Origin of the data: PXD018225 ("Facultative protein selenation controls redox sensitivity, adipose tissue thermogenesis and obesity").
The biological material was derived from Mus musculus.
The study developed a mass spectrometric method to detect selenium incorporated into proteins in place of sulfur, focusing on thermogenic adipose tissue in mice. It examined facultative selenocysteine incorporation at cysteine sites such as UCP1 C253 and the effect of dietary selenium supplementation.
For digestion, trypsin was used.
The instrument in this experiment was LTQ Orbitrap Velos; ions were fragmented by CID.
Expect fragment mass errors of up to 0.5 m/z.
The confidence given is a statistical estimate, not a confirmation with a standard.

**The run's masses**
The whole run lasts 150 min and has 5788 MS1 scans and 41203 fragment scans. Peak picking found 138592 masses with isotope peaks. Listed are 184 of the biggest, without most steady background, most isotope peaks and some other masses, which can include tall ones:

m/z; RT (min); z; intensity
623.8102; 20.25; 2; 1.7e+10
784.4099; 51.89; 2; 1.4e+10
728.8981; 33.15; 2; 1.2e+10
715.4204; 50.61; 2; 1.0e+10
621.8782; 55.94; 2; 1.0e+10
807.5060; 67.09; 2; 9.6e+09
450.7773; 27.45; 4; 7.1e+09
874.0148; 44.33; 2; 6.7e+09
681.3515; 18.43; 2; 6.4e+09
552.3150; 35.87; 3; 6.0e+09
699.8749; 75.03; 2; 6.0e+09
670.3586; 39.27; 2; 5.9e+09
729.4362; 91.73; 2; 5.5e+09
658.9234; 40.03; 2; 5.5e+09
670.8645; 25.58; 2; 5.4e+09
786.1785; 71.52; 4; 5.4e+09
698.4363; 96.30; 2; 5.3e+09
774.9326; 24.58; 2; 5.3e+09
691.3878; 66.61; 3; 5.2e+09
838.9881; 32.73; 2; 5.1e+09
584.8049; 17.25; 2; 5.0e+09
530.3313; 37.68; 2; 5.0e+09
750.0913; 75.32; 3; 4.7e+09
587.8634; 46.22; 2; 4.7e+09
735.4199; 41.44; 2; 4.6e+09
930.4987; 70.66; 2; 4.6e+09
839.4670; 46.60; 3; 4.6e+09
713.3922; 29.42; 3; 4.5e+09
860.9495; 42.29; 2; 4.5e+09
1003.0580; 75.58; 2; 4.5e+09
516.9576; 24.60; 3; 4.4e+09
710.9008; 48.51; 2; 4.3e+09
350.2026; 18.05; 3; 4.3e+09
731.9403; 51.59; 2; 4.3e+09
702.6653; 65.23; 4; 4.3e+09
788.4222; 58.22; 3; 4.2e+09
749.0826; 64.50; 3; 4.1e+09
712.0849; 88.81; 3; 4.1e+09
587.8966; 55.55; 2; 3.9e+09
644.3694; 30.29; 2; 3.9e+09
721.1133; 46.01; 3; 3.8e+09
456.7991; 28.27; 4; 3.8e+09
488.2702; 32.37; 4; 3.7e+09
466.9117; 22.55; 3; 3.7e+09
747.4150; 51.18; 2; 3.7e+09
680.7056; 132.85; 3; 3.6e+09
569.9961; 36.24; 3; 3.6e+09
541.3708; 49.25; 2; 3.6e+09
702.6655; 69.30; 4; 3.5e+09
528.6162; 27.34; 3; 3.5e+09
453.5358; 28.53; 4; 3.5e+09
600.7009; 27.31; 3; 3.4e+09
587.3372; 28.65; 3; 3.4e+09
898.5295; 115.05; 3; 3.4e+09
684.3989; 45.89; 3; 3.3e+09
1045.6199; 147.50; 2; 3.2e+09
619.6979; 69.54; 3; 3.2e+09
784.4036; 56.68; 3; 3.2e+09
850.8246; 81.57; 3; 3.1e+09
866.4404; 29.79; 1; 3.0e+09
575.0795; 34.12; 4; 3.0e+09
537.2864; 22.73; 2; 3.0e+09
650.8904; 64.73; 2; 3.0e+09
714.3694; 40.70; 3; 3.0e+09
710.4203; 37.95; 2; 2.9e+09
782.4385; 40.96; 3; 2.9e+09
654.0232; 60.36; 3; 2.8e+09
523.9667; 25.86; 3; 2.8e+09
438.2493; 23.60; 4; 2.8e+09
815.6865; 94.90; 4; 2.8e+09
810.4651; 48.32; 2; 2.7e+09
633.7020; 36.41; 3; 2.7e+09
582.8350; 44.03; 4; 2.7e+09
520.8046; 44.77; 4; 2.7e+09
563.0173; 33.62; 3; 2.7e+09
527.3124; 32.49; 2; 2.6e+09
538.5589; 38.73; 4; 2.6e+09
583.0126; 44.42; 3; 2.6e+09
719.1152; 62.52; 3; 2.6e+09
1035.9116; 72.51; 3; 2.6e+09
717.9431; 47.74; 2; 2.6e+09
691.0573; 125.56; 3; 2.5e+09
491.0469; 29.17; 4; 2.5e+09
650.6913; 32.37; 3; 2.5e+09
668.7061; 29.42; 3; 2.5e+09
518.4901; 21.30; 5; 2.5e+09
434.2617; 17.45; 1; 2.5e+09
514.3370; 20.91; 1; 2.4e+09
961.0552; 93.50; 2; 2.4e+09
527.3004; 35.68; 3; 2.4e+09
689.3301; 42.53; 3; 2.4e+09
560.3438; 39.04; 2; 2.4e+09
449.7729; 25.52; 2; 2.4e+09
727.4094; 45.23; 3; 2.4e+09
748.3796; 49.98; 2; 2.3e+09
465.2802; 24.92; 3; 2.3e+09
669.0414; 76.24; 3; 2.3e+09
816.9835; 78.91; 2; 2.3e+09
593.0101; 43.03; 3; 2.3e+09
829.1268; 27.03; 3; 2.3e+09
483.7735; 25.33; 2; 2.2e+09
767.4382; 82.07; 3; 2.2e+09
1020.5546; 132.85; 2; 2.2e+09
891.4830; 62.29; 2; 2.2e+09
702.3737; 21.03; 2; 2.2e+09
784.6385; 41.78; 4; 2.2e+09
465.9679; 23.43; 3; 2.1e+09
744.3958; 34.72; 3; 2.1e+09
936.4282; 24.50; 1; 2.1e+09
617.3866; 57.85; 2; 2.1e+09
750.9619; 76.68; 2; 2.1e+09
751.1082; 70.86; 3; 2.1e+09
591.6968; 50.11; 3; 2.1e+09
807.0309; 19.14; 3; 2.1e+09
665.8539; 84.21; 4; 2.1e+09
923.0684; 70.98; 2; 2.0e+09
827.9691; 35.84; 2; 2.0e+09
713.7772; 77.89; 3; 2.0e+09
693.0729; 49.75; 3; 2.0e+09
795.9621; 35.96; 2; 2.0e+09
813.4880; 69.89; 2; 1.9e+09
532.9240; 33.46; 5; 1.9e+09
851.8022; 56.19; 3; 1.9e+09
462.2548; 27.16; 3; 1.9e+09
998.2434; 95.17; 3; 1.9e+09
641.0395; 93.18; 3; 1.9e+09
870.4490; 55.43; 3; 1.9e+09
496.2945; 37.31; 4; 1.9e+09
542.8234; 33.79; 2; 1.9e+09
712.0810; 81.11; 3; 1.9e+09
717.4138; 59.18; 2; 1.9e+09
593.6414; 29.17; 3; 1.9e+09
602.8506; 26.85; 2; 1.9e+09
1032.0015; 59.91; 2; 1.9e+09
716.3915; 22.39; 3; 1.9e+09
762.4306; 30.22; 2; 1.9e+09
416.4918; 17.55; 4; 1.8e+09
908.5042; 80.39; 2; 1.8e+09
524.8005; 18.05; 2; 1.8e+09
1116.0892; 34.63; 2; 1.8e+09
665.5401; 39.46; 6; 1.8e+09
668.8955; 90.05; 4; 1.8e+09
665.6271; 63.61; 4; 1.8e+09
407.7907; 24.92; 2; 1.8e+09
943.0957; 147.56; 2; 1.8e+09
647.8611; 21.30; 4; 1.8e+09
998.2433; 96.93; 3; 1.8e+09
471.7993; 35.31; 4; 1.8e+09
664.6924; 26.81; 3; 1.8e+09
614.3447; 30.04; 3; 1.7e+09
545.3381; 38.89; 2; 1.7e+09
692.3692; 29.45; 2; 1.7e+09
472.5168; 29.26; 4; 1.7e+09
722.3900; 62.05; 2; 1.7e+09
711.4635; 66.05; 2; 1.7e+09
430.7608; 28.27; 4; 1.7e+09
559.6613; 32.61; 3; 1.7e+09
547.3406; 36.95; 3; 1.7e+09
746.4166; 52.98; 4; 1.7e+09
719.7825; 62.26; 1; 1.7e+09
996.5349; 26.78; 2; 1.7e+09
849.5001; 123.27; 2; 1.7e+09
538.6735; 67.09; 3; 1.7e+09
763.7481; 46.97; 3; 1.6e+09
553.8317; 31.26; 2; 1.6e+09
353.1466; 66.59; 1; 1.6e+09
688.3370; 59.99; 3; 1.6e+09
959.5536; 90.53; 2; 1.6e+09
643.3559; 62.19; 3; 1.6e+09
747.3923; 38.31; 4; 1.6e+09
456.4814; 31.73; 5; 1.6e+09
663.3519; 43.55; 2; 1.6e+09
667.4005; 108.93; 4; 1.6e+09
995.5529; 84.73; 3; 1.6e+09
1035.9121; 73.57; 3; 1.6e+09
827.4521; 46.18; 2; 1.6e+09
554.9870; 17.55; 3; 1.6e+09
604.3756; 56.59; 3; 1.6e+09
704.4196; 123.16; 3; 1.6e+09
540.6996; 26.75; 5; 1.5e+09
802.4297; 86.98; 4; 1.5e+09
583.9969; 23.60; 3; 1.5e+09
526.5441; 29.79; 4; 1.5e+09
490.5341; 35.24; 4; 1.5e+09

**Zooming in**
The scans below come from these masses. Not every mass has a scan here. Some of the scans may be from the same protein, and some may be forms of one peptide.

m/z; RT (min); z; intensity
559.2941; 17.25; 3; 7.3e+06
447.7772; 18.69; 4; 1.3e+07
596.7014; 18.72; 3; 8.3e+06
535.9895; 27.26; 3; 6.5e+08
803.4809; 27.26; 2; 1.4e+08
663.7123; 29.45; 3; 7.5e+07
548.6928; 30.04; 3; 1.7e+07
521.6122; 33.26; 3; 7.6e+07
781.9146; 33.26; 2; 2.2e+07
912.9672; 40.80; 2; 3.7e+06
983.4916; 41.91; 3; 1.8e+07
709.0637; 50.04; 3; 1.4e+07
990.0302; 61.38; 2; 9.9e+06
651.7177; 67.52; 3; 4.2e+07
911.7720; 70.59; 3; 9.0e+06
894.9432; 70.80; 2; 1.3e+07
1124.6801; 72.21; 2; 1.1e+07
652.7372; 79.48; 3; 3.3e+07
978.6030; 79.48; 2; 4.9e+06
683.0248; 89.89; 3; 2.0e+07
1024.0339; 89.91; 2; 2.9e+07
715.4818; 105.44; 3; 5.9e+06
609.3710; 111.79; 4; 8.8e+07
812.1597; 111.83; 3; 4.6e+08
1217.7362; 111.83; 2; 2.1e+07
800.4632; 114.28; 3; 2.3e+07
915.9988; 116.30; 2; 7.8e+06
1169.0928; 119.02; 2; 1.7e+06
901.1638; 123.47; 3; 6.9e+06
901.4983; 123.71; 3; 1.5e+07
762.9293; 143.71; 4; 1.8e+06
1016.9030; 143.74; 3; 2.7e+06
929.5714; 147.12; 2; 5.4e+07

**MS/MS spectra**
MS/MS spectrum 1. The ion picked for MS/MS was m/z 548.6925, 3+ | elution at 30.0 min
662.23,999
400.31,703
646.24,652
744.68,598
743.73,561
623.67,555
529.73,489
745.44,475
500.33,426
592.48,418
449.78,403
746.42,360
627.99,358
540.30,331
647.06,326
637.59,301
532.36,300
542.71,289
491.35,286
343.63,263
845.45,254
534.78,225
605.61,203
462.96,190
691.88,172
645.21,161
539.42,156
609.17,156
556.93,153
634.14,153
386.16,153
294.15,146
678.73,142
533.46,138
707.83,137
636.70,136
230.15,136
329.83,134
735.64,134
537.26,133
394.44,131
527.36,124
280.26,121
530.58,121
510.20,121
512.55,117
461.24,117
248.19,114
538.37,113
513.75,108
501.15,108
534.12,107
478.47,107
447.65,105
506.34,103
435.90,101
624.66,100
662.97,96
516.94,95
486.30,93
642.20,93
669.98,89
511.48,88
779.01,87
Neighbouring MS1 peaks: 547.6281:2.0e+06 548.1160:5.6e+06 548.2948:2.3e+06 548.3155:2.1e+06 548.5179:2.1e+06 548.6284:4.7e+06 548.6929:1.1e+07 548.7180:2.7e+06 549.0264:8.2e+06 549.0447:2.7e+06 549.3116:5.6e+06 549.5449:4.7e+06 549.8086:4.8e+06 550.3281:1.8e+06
Fragment matches:
461.24,y4
532.36,y5
845.45,y8
529.73,y10 2+
400.31,b3 2+
449.78,b4 2+
500.33,b5 2+
556.93,b6 2+
592.48,b7 2+
627.99,b8 2+
691.88,b9 2+
735.64,b10 2+
533.46,y5 iso1
Peptide candidates: {"(+229.16)-K(+229.16)VLVTLAAQSR": "firm, 99%"}
Protein: FAST kinase domain-containing protein 4 (Tbrg4, Q91YM4)

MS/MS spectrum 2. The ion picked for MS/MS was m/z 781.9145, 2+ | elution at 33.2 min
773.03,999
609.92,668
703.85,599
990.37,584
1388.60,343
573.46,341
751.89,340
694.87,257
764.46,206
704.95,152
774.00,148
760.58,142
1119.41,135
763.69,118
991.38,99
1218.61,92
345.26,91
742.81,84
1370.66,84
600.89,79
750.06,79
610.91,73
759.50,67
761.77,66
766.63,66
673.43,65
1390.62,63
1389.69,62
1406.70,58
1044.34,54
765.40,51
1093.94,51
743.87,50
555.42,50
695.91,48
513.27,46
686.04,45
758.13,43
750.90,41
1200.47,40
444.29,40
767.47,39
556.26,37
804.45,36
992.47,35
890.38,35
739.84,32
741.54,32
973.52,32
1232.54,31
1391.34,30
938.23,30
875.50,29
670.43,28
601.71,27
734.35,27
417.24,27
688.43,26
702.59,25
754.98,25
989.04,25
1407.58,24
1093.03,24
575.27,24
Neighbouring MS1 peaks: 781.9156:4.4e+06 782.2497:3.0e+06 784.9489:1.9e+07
Fragment matches:
444.29,y3
573.46,y4
688.43,y5
759.50,y6
890.38,y7
1218.61,y10
609.92,y10 2+
345.26,b1
673.43,b4
804.45,b5
875.50,b6
990.37,b7
1119.41,b8
1232.54,b9
1388.60,b10
694.87,b10 2+
555.42,y4-H2O
670.43,y5-H2O
973.52,b7-NH3
1370.66,b10-H2O
773.03,prec-H2O 2+
991.38,b7 iso1
1389.69,b10 iso1
Peptide candidates: {"(+229.16)-DLSQMADELRR": "firm, 99%"}
Protein: a variant or close relative of N-alpha-acetyltransferase 10 (Naa10, Q9QY36)

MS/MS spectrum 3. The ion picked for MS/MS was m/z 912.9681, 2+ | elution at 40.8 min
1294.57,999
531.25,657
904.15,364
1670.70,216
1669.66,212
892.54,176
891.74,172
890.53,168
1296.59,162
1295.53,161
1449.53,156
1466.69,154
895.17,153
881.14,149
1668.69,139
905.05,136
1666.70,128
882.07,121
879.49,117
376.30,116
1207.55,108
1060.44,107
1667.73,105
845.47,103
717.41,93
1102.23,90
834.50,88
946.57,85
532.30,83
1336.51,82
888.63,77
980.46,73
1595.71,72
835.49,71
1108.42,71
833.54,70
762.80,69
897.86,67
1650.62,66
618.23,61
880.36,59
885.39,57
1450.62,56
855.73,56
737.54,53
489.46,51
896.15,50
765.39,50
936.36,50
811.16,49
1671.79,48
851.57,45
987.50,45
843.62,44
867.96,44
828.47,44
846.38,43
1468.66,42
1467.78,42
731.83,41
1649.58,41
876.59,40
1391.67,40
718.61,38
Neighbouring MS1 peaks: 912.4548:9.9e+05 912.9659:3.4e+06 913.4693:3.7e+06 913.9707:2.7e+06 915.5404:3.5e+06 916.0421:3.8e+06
Fragment matches:
376.30,y1
489.46,y2
717.41,y3
845.47,y4
946.57,y5
1060.44,y6
1207.55,y7
1294.57,y8
1466.69,y10
531.25,b3
618.23,b4
765.39,b5
879.49,b6
980.46,b7
1108.42,b8
1336.51,b9
1449.53,b10
828.47,y4-NH3
1391.67,y9-H2O
904.15,prec-H2O 2+
532.30,b3 iso1
718.61,y3 iso1
846.38,y4 iso1
880.36,b6 iso1
1295.53,y8 iso1
1450.62,b10 iso1
1467.78,y10 iso1
Peptide candidates: {"(+229.16)-EGDSFNTQC(+125.05)LK(+229.16)": "firm, 99%"}
Protein: Trafficking protein particle complex subunit 12 (Trappc12, Q8K2L8)

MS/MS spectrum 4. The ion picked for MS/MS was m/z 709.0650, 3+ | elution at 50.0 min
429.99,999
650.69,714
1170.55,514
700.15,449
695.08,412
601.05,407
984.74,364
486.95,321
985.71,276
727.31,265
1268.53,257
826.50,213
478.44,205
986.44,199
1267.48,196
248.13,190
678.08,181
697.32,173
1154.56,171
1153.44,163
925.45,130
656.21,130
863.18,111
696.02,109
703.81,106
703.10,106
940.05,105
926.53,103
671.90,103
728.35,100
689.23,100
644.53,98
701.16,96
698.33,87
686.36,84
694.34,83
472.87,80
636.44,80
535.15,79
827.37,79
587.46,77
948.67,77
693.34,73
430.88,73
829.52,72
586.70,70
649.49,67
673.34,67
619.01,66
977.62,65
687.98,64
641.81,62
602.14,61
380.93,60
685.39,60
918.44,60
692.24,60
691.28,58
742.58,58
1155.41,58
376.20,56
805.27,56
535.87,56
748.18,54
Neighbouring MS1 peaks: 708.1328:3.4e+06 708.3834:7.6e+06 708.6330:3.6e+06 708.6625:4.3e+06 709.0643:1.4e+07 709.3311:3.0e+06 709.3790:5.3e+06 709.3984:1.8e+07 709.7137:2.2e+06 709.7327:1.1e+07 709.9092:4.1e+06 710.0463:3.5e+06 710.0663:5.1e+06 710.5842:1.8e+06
Fragment matches:
727.31,y5
826.50,y6
925.45,y7
1153.44,y9
1267.48,y10
429.99,b4 2+
486.95,b5 2+
601.05,b7 2+
650.69,b8 2+
700.15,b9 2+
805.27,b11 2+
703.10,prec-H2O 3+
728.35,y5 iso1
827.37,y6 iso1
Peptide candidates: {"(+229.16)-GVK(+229.16)DNPMVVPLC(+125.05)NR": "firm, 99%"}
Protein: Valine--tRNA ligase (Vars1, Q9Z1Q9)

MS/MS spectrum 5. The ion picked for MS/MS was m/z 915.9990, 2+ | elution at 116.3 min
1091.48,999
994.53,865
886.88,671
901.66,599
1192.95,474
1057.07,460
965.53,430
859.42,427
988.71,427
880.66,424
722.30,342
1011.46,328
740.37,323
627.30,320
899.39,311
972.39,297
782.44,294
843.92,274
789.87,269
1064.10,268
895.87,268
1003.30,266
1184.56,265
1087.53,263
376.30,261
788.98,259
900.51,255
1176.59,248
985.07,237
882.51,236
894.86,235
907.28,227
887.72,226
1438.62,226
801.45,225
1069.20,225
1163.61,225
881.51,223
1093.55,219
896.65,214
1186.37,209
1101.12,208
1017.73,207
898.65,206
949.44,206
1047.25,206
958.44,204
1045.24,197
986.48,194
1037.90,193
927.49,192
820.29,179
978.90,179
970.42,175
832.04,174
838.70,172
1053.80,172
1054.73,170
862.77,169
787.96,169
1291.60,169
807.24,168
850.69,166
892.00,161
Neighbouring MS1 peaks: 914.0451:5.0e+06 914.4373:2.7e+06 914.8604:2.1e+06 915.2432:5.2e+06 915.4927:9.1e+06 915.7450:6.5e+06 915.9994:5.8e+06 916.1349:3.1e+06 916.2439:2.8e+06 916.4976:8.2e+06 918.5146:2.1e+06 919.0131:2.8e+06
Fragment matches:
376.30,y1
994.53,y6
1091.48,y7
1291.60,y9
627.30,b3
740.37,b4
722.30,b4-H2O
1184.56,a7
1438.62,y10 or b10-NH3
Peptide candidates: {"(+229.16)-YFSLPFC(+125.05)VGSK(+229.16)": "good, 95%"}
Protein: Transmembrane 9 superfamily member 3 (Tm9sf3, Q9ET30)

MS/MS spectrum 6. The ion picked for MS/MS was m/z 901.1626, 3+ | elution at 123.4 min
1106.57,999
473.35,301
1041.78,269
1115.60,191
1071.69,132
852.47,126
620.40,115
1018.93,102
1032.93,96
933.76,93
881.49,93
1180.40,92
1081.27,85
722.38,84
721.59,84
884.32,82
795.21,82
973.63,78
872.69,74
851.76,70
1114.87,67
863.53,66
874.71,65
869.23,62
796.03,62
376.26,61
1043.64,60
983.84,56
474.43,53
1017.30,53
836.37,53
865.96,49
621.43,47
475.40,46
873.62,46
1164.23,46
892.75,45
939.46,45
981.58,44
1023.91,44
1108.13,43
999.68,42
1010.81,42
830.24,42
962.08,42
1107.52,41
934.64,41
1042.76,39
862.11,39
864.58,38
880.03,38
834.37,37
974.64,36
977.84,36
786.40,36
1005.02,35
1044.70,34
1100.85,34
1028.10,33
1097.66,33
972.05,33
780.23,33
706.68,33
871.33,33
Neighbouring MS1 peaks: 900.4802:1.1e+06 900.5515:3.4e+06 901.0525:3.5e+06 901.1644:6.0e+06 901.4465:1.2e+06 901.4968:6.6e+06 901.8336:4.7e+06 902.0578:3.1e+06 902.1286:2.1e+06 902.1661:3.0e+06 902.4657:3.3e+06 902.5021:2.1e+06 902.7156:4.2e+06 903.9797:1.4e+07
Fragment matches:
376.26,y1
473.35,y2
721.59,y4
722.38,b11 2+
852.47,b13 2+
933.76,b14 2+
981.58,y6-H2O
1097.66,b8-NH3
1106.57,b17-H2O 2+
620.40,y3 or b3
1041.78,y16 2+ or b16 2+
474.43,y2 iso1
Peptide candidates: {"(+229.16)-QYVSPVNPSQLFLYDTFPK(+229.16)": "good, 85%"}
Protein: Beta-klotho (Klb, Q99N32)

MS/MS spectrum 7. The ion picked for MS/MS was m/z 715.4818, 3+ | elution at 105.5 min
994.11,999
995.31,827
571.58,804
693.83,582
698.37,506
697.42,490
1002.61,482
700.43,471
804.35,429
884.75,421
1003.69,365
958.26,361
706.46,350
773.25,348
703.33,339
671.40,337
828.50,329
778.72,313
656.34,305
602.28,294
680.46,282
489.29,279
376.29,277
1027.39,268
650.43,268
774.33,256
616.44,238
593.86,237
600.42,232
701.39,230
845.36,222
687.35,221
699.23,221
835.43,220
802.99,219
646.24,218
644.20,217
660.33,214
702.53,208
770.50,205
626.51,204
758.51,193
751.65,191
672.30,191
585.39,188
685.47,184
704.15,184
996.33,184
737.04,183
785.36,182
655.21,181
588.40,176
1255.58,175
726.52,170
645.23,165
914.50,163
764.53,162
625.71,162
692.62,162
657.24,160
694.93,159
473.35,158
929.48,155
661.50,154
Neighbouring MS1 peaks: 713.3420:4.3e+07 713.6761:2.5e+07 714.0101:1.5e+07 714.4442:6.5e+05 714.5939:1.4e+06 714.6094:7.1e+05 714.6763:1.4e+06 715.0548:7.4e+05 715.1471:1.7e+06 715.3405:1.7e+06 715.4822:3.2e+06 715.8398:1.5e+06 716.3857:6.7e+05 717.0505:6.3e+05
Fragment matches:
376.29,y1
588.40,y3
758.51,y5
1002.61,y7
680.46,y8 2+
737.04,y9 2+
929.48,y13 2+
600.42,b4
671.40,b5
571.58,b7 2+
693.83,b9 2+
778.72,b11 2+
835.43,b12 2+
884.75,b13 2+
672.30,b5 iso1
1003.69,y7 iso1
Peptide candidates: {"(+229.16)-GTVLAIK(+229.16)PFGILVK(+229.16) selected as M+1": "firm, 99%"}
Protein: Protein RRP5 homolog (Pdcd11, Q6NS46)

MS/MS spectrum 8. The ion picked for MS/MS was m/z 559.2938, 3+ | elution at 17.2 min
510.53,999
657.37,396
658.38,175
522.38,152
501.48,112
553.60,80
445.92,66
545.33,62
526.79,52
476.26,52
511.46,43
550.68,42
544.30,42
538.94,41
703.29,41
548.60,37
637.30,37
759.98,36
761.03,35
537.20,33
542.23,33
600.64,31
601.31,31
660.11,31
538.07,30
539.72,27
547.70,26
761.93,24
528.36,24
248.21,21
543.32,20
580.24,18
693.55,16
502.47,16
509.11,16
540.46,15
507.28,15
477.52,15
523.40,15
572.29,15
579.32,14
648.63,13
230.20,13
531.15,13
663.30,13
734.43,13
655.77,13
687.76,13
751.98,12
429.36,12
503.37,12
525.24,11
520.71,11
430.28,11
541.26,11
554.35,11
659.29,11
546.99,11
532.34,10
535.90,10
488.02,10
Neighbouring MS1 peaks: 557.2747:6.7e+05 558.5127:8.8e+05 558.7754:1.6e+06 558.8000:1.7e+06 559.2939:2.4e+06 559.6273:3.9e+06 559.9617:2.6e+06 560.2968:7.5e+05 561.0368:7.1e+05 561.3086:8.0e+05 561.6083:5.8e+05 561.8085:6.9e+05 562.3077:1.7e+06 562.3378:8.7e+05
Fragment matches:
476.26,y4
445.92,y7 2+
510.53,y8 2+
542.23,b3
657.37,b4
501.48,y8-H2O 2+
658.38,b4 iso1
Peptide candidates: {"(+229.16)-AQIDEREEFGPR": "firm, 98%"}
Protein: G patch domain-containing protein 1 (Gpatch1, Q9DBM1)

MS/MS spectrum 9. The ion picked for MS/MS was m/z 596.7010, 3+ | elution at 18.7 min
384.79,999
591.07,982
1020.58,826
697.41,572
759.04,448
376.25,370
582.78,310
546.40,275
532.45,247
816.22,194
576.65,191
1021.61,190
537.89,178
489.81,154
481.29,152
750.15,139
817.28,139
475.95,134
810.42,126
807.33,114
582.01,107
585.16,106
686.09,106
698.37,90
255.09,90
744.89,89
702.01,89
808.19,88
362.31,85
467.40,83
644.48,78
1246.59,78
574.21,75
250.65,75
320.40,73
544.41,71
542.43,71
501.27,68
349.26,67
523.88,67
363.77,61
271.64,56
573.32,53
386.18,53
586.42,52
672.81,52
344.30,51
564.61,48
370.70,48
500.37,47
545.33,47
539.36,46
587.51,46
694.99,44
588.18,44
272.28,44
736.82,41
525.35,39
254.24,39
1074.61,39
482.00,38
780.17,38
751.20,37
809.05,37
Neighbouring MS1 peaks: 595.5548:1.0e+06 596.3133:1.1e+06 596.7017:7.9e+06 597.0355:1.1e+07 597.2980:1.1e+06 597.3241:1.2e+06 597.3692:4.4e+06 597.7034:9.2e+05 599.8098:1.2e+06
Fragment matches:
272.28,y2
501.27,y4
697.41,y6
349.26,y6 2+
810.42,y7
1020.58,y9
1246.59,y11
702.01,y12 2+
386.18,b1
542.43,b2
271.64,b2 2+
320.40,b3 2+
384.79,b4 2+
489.81,b6 2+
546.40,b7 2+
644.48,b9 2+
694.99,b10 2+
759.04,b11 2+
807.33,b12 2+
255.09,y2-NH3
525.35,b2-NH3
1074.61,b7-NH3
686.09,b10-H2O 2+
750.15,b11-H2O 2+
481.29,b6-NH3 2+ or b6-H2O 2+
591.07,prec-H2O 3+
698.37,y6 iso1
1021.61,y9 iso1
Peptide candidates: {"(+229.16)-RRPEPIIPVTQPR": "firm, 99%"}
Protein: Symplekin (Sympk, Q80X82)

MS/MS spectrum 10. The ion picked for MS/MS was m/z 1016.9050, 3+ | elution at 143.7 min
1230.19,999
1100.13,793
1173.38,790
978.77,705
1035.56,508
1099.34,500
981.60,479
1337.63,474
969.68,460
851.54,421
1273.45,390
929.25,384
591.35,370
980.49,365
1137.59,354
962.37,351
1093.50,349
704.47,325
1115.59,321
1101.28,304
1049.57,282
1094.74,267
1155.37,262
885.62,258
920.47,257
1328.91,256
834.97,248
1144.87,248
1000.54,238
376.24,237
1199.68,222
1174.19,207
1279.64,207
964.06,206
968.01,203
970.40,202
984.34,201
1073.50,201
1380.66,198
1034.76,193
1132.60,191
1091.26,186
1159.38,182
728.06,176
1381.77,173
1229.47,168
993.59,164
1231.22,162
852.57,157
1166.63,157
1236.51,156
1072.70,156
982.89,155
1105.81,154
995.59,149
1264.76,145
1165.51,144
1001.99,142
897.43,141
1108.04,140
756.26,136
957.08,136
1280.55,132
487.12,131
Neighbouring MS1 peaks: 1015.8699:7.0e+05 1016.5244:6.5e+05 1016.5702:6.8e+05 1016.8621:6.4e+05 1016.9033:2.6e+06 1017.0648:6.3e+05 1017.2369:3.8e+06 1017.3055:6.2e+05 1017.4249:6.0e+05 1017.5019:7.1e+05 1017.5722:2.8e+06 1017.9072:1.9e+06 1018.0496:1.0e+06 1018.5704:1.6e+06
Fragment matches:
376.24,y1
591.35,y3
704.47,y4
851.54,y5
980.49,y6
1093.50,y7
1279.64,y9
1380.66,y10
968.01,y16 2+
1115.59,b8
834.97,b14 2+
885.62,b15 2+
929.25,b16 2+
978.77,b17 2+
1035.56,b18 2+
1099.34,b19 2+
1173.38,b20 2+
1273.45,b22 2+
1337.63,b23 2+
969.68,b17-H2O 2+
852.57,y5 iso1
1280.55,y9 iso1
1381.77,y10 iso1
Peptide candidates: {"(+229.16)-RGELLGEMPIQGSATSVLEFLSQK(+229.16)": "firm, 99%"}
Protein: G patch domain-containing protein 1 (Gpatch1, Q9DBM1)

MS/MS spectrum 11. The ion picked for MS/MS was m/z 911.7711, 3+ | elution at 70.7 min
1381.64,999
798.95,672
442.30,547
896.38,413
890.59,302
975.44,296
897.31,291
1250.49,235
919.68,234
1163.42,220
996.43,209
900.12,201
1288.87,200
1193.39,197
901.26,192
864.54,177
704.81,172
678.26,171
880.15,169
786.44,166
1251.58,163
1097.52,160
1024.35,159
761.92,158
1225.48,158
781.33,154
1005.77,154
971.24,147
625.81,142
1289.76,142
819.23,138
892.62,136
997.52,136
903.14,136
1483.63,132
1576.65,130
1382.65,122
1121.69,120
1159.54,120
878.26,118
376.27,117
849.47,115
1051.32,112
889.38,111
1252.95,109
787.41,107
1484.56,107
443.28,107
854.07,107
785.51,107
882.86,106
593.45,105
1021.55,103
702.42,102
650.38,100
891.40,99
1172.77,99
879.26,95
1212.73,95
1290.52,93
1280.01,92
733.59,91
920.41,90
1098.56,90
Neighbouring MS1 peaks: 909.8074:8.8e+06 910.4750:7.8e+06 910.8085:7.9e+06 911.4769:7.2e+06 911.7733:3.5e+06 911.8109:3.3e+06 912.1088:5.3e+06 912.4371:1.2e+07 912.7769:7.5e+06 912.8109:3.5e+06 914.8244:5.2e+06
Fragment matches:
593.45,y5
781.33,y7
896.38,y8
1193.39,y11
1250.49,y12
625.81,y12 2+
1159.54,y21 2+
702.42,b5
849.47,b6
996.43,b7
1097.52,b8
1225.48,b9
1483.63,b11
919.68,b15 2+
1005.77,b17 2+
1121.69,b19 2+
1280.01,b22 2+
878.26,y8-H2O
761.92,b12-H2O 2+
854.07,b14-H2O 2+
819.23,b13 2+ or y15 2+
897.31,y8 iso1
997.52,b7 iso1
1098.56,b8 iso1
1251.58,y12 iso1
1484.56,b11 iso1
Peptide candidates: {"(+229.16)-SVASQFFTQEEGPSIDGMTTSER": "firm, 99%"}
Protein: Symplekin (Sympk, Q80X82)

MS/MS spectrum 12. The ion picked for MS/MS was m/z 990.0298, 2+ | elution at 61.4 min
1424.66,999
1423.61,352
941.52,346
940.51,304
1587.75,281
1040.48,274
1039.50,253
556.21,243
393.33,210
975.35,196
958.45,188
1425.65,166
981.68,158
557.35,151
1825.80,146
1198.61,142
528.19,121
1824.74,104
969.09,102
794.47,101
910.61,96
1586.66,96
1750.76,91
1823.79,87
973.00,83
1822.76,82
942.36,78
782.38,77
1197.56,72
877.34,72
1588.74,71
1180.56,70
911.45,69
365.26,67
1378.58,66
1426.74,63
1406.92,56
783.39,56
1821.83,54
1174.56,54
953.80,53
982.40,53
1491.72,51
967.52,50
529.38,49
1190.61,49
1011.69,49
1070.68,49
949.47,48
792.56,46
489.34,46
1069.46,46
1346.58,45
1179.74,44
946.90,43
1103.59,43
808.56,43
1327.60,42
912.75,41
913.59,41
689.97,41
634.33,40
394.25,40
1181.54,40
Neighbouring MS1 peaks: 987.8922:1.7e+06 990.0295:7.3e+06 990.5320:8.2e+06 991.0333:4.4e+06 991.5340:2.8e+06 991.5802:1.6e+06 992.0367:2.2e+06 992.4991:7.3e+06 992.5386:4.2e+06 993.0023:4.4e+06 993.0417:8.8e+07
Fragment matches:
489.34,y5
940.51,y9
1069.46,y10
1197.56,y11
1423.61,y13
1586.66,y14
393.33,b1
556.21,b2
782.38,b4
910.61,b5
1039.50,b6
1179.74,y11-H2O
1180.56,y11-NH3
365.26,a1
528.19,a2
394.25,b1 iso1
911.45,b5 iso1
1181.54,y11-NH3 iso1
Peptide candidates: {"(+229.16)-YYPEQEPQLLSGIGR": "good, 90%"}
Protein: Trafficking protein particle complex subunit 12 (Trappc12, Q8K2L8)

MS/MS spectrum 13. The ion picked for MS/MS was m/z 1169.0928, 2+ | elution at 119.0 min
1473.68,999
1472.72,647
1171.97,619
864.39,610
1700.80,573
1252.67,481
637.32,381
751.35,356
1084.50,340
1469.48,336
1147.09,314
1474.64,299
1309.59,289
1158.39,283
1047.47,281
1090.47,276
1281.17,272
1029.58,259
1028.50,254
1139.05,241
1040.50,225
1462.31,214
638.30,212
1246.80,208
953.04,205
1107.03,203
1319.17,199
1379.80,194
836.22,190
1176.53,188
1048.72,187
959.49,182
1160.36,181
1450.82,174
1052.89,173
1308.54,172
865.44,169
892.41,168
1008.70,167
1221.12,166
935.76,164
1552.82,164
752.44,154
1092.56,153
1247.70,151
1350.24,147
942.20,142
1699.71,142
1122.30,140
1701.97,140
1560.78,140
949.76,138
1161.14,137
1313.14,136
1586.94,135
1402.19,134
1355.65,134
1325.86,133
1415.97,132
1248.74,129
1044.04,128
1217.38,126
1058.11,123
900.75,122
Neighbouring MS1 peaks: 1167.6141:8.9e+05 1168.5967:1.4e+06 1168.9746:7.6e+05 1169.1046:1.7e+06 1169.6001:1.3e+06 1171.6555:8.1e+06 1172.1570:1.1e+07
Fragment matches: -
Peptide candidates: unassigned

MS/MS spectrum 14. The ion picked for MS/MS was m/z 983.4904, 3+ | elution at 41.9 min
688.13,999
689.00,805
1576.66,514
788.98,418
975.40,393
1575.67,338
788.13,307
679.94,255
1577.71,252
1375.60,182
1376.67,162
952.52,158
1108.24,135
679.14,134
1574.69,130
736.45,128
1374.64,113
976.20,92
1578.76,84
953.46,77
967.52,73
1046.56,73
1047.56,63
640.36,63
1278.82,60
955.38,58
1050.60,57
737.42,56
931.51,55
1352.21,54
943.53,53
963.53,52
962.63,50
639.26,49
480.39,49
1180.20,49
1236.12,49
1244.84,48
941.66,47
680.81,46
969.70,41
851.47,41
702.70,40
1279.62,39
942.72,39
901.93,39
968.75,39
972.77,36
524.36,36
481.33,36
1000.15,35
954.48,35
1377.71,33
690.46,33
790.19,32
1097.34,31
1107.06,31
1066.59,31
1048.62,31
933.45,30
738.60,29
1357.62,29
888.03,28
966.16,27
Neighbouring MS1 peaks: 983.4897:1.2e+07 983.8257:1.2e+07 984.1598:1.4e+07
Fragment matches:
736.45,y5
851.47,y6
952.52,y7
1374.64,y11
688.13,y11 2+
888.03,y14 2+
480.39,b2
690.46,b4
931.51,b6
1046.56,b7
1574.69,b11
788.13,b11 2+
1107.06,b17 2+
679.14,y4 or y11-H2O 2+
737.42,y5 iso1
953.46,y7 iso1
Peptide candidates: {"(+229.16)-IHPLQIDQC(+125.05)GDPPNNTDGSESK(+229.16)": "firm, 99%"}
Protein: Trafficking protein particle complex 8 (Trappc8, A0A286YCX6)

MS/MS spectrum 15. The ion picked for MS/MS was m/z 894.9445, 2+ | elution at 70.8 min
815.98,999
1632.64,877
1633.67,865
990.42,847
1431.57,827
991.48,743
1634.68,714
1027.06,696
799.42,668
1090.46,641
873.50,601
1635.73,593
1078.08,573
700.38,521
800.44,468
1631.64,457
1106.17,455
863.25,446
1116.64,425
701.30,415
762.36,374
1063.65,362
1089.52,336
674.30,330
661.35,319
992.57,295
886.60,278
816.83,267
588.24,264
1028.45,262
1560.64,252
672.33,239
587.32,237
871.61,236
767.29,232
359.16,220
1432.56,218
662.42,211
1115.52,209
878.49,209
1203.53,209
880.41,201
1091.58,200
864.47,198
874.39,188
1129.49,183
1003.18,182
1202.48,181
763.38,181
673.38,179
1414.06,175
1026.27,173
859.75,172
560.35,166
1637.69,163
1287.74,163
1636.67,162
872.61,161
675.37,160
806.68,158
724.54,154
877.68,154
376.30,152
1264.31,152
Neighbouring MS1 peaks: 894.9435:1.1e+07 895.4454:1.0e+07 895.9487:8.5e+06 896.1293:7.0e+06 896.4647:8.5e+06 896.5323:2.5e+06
Fragment matches:
376.30,y1
661.35,y3
762.36,y4
990.42,y5
1089.52,y6
1202.48,y7
359.16,b1
700.38,b3
799.42,b4
672.33,a3
587.32,b2 or y2-NH3
763.38,y4 iso1
Peptide candidates: {"(+229.16)-EC(+125.05)LVC(+125.05)TGC(+125.05)K(+229.16)": "firm, 99%"}
Protein: Four and a half LIM domains protein 3 (Fhl3, Q9R059)

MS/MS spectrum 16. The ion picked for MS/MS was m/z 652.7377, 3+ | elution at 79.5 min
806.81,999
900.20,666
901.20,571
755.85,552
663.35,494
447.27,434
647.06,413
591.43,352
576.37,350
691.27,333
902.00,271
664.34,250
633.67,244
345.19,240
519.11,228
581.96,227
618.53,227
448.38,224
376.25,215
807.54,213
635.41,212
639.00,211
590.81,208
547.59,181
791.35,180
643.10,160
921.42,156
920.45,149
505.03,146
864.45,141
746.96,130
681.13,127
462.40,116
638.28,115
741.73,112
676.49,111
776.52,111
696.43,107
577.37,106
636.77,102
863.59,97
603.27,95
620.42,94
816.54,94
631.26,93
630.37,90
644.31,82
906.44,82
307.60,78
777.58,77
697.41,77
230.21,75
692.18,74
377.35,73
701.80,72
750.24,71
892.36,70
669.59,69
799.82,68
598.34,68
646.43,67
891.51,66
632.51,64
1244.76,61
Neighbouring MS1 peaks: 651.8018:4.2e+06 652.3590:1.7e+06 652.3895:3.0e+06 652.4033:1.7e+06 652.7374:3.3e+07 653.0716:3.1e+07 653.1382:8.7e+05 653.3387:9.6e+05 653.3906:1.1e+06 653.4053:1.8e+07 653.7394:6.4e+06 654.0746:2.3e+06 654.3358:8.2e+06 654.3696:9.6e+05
Fragment matches:
376.25,y1
447.27,y2
576.37,y3
663.35,y4
776.52,y5
863.59,y6
920.45,y7
750.24,y12 2+
806.81,y13 2+
345.19,b1
307.60,b3 2+
462.40,b6 2+
519.11,b7 2+
547.59,b8 2+
590.81,b9 2+
691.27,b11 2+
755.85,b12 2+
791.35,b13 2+
646.43,y4-NH3
696.43,b4-NH3
906.44,b6-NH3
581.96,b9-H2O 2+
377.35,y1 iso1
577.37,y3 iso1
664.34,y4 iso1
Peptide candidates: {"(+229.16)-DLRVPLIGSLSEAK(+229.16)": "firm, 99%"}
Protein: Glutaminyl-peptide cyclotransferase-like protein (Qpctl, Q8BH73)

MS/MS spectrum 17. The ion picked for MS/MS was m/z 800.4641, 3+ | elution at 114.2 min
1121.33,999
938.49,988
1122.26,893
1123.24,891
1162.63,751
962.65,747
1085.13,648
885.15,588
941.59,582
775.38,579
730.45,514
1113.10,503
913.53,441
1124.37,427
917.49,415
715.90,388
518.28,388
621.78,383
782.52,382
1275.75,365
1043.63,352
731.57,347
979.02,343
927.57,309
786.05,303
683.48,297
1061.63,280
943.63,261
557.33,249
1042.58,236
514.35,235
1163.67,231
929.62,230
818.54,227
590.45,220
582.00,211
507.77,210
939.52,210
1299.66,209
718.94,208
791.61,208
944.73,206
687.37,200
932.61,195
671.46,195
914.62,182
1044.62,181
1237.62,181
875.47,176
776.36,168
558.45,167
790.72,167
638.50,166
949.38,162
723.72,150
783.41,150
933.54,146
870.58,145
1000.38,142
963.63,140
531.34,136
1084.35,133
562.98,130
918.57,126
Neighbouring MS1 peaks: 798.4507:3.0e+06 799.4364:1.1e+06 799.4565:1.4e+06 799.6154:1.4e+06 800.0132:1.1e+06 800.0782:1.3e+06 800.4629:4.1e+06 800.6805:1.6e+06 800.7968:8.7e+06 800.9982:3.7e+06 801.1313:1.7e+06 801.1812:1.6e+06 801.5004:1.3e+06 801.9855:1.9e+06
Fragment matches:
518.28,y4
875.47,y5
962.65,y6
1061.63,y7
531.34,y7 2+
1162.63,y8
582.00,y8 2+
1275.75,y9
638.50,y9 2+
943.63,y13 2+
1000.38,y14 2+
514.35,b3
775.38,b5
938.49,b6
1237.62,b8
941.59,b12 2+
1113.10,b15 2+
932.61,b12-H2O 2+
776.36,b5 iso1
939.52,b6 iso1
963.63,y6 iso1
1163.67,y8 iso1
Peptide candidates: {"(+229.16)-GNIFNYWITVSK(+229.16)PVFR": "firm, 99%"}
Protein: Transmembrane protein 126A (Tmem126a, Q9D8Y1)

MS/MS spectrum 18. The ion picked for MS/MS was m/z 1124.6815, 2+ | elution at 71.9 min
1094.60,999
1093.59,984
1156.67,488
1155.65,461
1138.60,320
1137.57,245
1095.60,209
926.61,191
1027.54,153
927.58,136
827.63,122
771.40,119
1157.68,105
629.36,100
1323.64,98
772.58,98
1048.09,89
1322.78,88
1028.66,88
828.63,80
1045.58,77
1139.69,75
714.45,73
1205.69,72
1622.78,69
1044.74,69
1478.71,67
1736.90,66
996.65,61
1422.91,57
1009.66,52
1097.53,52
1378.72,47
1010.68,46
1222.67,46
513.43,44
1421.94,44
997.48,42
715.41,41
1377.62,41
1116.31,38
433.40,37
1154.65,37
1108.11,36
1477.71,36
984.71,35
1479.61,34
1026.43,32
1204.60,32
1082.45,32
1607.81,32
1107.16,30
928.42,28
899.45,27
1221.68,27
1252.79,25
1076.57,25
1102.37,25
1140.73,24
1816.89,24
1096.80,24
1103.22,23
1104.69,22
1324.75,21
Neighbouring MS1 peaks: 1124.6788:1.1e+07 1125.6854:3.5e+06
Fragment matches:
433.40,y2
771.40,y6
899.45,y7
996.65,y8
1093.59,y9
1221.68,y10
1322.78,y11
1421.94,y12
513.43,b3
714.45,b5
827.63,b6
926.61,b7
1027.54,b8
1155.65,b9
1252.79,b10
1477.71,b12
1076.57,y9-NH3
1204.60,y10-NH3
1009.66,b8-H2O
1137.57,b9-H2O
1138.60,b9-NH3
715.41,b5 iso1
828.63,b6 iso1
927.58,b7 iso1
997.48,y8 iso1
1028.66,b8 iso1
1139.69,b9-NH3 iso1
Peptide candidates: {"(+229.16)-IAVSNIVTQPPQPGAIGK(+229.16)": "firm, 99%"}
Protein: Trafficking protein particle complex 8 (Trappc8, A0A286YCX6)

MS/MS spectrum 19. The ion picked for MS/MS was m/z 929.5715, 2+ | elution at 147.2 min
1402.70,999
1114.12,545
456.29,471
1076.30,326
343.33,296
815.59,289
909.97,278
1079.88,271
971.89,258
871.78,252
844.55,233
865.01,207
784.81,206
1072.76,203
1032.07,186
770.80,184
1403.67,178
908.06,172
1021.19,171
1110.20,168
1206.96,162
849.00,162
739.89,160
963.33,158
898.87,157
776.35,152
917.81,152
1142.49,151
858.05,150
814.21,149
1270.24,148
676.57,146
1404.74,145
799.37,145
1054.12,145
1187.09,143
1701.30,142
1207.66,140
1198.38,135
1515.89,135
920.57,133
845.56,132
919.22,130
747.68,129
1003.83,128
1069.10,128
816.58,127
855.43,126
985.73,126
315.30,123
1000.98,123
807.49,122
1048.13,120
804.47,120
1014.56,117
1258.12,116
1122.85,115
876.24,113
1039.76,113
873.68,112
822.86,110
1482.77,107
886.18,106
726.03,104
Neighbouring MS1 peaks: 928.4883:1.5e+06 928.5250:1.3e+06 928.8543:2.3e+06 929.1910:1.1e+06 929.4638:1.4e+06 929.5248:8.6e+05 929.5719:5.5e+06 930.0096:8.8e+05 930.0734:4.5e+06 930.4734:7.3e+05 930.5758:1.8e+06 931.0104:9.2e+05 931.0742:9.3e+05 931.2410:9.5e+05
Fragment matches:
1206.96,y7
1402.70,y9
1515.89,y10
343.33,b1
456.29,b2
815.59,b5
1482.77,b10
315.30,a1
920.57,prec-H2O 2+
1403.67,y9 iso1
Peptide candidates: {"(+229.16)-LLPVYLNC(+125.05)VLK(+229.16)": "firm, 99%"}
Protein: SEC24 homolog C, COPII coat complex component (Sec24c, G3X972)

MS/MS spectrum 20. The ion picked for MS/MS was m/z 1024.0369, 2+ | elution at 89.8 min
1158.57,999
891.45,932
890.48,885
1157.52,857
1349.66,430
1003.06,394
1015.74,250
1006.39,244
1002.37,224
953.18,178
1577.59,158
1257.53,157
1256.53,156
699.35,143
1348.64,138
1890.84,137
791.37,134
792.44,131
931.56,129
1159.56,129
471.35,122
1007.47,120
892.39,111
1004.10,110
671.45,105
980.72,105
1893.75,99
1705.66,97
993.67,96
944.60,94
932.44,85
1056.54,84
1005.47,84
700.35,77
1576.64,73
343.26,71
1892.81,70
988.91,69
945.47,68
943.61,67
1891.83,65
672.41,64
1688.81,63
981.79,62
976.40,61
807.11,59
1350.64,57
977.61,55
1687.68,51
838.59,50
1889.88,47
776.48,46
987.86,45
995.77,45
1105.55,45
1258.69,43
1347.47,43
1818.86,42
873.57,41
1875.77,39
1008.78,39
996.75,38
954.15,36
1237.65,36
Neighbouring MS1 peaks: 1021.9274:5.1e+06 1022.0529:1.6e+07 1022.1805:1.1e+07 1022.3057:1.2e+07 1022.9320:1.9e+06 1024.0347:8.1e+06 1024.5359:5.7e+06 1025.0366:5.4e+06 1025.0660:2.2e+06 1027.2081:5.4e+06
Fragment matches:
791.37,y7
890.48,y8
1005.47,y9
1348.64,y12
1576.64,y13
343.26,b1
471.35,b2
699.35,b3
943.61,b5
1157.52,b7
1256.53,b8
1687.68,y14-NH3
671.45,a3
1015.74,prec-NH3 2+
700.35,b3 iso1
1688.81,y14-NH3 iso1
Peptide candidates: {"(+229.16)-LQC(+125.05)PFVDVPTGTYPR": "firm, 99%"}
Protein: Rho GTPase-activating protein 5 (Arhgap5, P97393)

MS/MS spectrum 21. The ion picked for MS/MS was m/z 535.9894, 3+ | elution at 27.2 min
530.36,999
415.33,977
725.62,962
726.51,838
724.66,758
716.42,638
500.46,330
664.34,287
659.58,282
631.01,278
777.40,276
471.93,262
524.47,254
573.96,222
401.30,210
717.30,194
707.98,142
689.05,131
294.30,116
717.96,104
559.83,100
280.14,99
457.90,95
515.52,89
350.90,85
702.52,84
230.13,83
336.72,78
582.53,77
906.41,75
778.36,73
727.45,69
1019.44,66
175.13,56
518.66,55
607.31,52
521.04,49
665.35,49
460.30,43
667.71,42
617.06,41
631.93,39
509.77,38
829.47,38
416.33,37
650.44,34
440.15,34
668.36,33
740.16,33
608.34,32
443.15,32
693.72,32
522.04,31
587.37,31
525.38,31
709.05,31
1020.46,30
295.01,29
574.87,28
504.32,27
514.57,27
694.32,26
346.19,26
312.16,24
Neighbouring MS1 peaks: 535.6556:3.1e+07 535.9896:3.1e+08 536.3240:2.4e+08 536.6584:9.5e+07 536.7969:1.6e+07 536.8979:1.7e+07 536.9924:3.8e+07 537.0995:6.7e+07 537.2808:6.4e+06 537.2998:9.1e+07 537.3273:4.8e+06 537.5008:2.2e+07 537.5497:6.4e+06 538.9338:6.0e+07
Fragment matches:
175.13,y1
346.19,y3
460.30,y4
607.31,y5
664.34,y6
777.40,y7
906.41,y8
1019.44,y9
587.37,b1
294.30,b1 2+
350.90,b2 2+
829.47,b3
415.33,b3 2+
471.93,b4 2+
500.46,b5 2+
573.96,b6 2+
631.01,b7 2+
659.58,b8 2+
716.42,b9 2+
530.36,prec-H2O 3+
665.35,y6 iso1
778.36,y7 iso1
1020.46,y9 iso1
Peptide candidates: {"(+229.16)-K(+229.16)LEIGFNGNR": "firm, 99%"}
Protein: Transmembrane 9 superfamily member 3 (Tm9sf3, Q9ET30)

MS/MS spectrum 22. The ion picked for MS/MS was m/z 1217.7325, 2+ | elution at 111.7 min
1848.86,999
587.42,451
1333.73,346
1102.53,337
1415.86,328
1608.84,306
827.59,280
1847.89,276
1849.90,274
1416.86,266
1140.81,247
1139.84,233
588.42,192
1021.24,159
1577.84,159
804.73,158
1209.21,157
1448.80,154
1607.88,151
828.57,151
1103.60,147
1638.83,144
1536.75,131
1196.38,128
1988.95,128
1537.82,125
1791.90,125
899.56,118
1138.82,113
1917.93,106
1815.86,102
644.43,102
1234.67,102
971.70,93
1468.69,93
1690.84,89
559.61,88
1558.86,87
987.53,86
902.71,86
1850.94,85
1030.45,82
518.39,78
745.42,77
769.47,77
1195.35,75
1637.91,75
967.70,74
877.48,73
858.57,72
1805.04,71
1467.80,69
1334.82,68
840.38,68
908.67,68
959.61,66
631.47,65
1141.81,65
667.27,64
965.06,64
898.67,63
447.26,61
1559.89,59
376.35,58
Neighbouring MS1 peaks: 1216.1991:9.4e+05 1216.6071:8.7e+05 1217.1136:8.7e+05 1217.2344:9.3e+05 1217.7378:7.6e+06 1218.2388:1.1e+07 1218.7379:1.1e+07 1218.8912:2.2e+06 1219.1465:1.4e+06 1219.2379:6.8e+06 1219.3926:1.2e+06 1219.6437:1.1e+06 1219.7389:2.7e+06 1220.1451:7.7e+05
Fragment matches:
376.35,y1
447.26,y2
518.39,y3
631.47,y4
827.59,y6
898.67,y7
1467.80,y10
1637.91,y12
1847.89,y14
587.42,b1
967.70,b5
1536.75,b8
1607.88,b9
804.73,b9 2+
902.71,b11 2+
667.27,b2-NH3
559.61,a1
769.47,a3
588.42,b1 iso1
828.57,y6 iso1
1537.82,b8 iso1
Peptide candidates: {"(+229.16)-K(+229.16)PIGLC(+125.05)C(+125.05)IAPVLAAK(+229.16)": "firm, 99%"}
Protein: Glutamine amidotransferase-like class 1 domain-containing protein 3, mitochondrial (Gatd3, Q9D172)

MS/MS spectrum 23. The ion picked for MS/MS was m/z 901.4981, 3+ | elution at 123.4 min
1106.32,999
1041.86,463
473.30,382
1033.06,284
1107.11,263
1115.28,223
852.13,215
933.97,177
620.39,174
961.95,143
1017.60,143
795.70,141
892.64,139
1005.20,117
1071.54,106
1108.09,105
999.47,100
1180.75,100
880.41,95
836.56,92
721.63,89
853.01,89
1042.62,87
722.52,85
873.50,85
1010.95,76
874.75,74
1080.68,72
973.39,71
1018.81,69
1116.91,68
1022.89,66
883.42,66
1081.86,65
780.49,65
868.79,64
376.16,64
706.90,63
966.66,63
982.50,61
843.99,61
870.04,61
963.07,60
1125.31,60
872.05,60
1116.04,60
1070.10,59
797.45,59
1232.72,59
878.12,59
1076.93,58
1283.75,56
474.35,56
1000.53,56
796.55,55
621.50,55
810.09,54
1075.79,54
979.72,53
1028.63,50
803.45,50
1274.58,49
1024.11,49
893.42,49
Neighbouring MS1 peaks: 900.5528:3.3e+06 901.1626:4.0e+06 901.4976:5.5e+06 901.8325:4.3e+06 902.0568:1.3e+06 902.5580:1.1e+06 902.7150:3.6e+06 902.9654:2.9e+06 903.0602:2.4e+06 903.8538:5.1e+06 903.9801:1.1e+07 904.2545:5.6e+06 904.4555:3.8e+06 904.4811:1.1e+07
Fragment matches:
376.16,y1
473.30,y2
721.63,y4
836.56,y5
999.47,y6
1017.60,b7
795.70,b12 2+
852.13,b13 2+
933.97,b14 2+
1115.28,b17 2+
1106.32,b17-H2O 2+
620.39,y3 or b3
1041.86,y16 2+ or b16 2+
474.35,y2 iso1
Peptide candidates: {"(+229.16)-QYVSPVNPSQLFLYDTFPK(+229.16) selected as M+1": "good, 90%"}
Protein: Beta-klotho (Klb, Q99N32)

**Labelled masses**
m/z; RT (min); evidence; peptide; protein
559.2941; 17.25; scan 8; (+229.16)-AQIDEREEFGPR; Gpatch1
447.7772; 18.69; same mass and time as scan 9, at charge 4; (+229.16)-RRPEPIIPVTQPR; Sympk
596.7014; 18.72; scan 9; (+229.16)-RRPEPIIPVTQPR; Sympk
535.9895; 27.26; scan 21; (+229.16)-K(+229.16)LEIGFNGNR; Tm9sf3
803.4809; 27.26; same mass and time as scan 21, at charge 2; (+229.16)-K(+229.16)LEIGFNGNR; Tm9sf3
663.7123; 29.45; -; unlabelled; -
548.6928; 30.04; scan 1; (+229.16)-K(+229.16)VLVTLAAQSR; Tbrg4
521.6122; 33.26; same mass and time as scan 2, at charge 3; (+229.16)-DLSQMADELRR; a variant or close relative of Naa10
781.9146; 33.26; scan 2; (+229.16)-DLSQMADELRR; a variant or close relative of Naa10
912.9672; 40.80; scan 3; (+229.16)-EGDSFNTQC(+125.05)LK(+229.16); Trappc12
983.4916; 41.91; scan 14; (+229.16)-IHPLQIDQC(+125.05)GDPPNNTDGSESK(+229.16); Trappc8
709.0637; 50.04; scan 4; (+229.16)-GVK(+229.16)DNPMVVPLC(+125.05)NR; Vars1
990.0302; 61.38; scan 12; (+229.16)-YYPEQEPQLLSGIGR; Trappc12
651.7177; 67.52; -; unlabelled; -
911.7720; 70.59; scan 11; (+229.16)-SVASQFFTQEEGPSIDGMTTSER; Sympk
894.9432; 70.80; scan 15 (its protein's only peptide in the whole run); (+229.16)-EC(+125.05)LVC(+125.05)TGC(+125.05)K(+229.16); Fhl3 (rests on one peptide)
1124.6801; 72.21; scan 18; (+229.16)-IAVSNIVTQPPQPGAIGK(+229.16); Trappc8
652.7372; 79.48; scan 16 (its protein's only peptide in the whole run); (+229.16)-DLRVPLIGSLSEAK(+229.16); Qpctl (rests on one peptide)
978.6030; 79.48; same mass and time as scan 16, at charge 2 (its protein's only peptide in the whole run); (+229.16)-DLRVPLIGSLSEAK(+229.16); Qpctl (rests on one peptide)
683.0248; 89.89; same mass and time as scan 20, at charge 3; (+229.16)-LQC(+125.05)PFVDVPTGTYPR; Arhgap5
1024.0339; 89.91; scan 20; (+229.16)-LQC(+125.05)PFVDVPTGTYPR; Arhgap5
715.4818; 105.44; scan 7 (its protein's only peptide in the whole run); (+229.16)-GTVLAIK(+229.16)PFGILVK(+229.16) selected as M+1; Pdcd11 (rests on one peptide)
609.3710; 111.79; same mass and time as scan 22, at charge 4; (+229.16)-K(+229.16)PIGLC(+125.05)C(+125.05)IAPVLAAK(+229.16); Gatd3
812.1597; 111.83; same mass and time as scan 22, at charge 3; (+229.16)-K(+229.16)PIGLC(+125.05)C(+125.05)IAPVLAAK(+229.16); Gatd3
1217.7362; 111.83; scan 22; (+229.16)-K(+229.16)PIGLC(+125.05)C(+125.05)IAPVLAAK(+229.16); Gatd3
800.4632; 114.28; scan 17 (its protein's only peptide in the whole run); (+229.16)-GNIFNYWITVSK(+229.16)PVFR; Tmem126a (rests on one peptide)
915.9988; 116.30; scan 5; (+229.16)-YFSLPFC(+125.05)VGSK(+229.16); Tm9sf3
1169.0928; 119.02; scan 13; unlabelled; -
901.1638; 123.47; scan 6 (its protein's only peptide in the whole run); (+229.16)-QYVSPVNPSQLFLYDTFPK(+229.16); Klb (rests on one peptide)
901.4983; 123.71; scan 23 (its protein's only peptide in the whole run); (+229.16)-QYVSPVNPSQLFLYDTFPK(+229.16) selected as M+1; Klb (rests on one peptide)
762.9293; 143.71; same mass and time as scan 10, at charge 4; (+229.16)-RGELLGEMPIQGSATSVLEFLSQK(+229.16); Gpatch1
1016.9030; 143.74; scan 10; (+229.16)-RGELLGEMPIQGSATSVLEFLSQK(+229.16); Gpatch1
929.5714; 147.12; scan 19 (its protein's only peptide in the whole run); (+229.16)-LLPVYLNC(+125.05)VLK(+229.16); Sec24c (rests on one peptide)

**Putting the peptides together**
- Scans 3 and 12: 2 peptides of Trafficking protein particle complex subunit 12 (Trappc12, Q8K2L8). These scans cover residues 636-650 and 785-795 of its 797 residues.
- Scans 5 and 21: 2 peptides of Transmembrane 9 superfamily member 3 (Tm9sf3, Q9ET30). These scans cover residues 58-68 and 158-167 of its 587 residues.
- Scans 8 and 10: 2 peptides of G patch domain-containing protein 1 (Gpatch1, Q9DBM1). These scans cover residues 419-442 and 820-831 of its 930 residues.
- Scans 9 and 11: 2 peptides of Symplekin (Sympk, Q80X82). These scans cover residues 13-35 and 521-533 of its 1288 residues.
- Scans 14 and 18: 2 peptides of Trafficking protein particle complex 8 (Trappc8, A0A286YCX6). These scans cover residues 70-87 and 298-319 of its 1437 residues.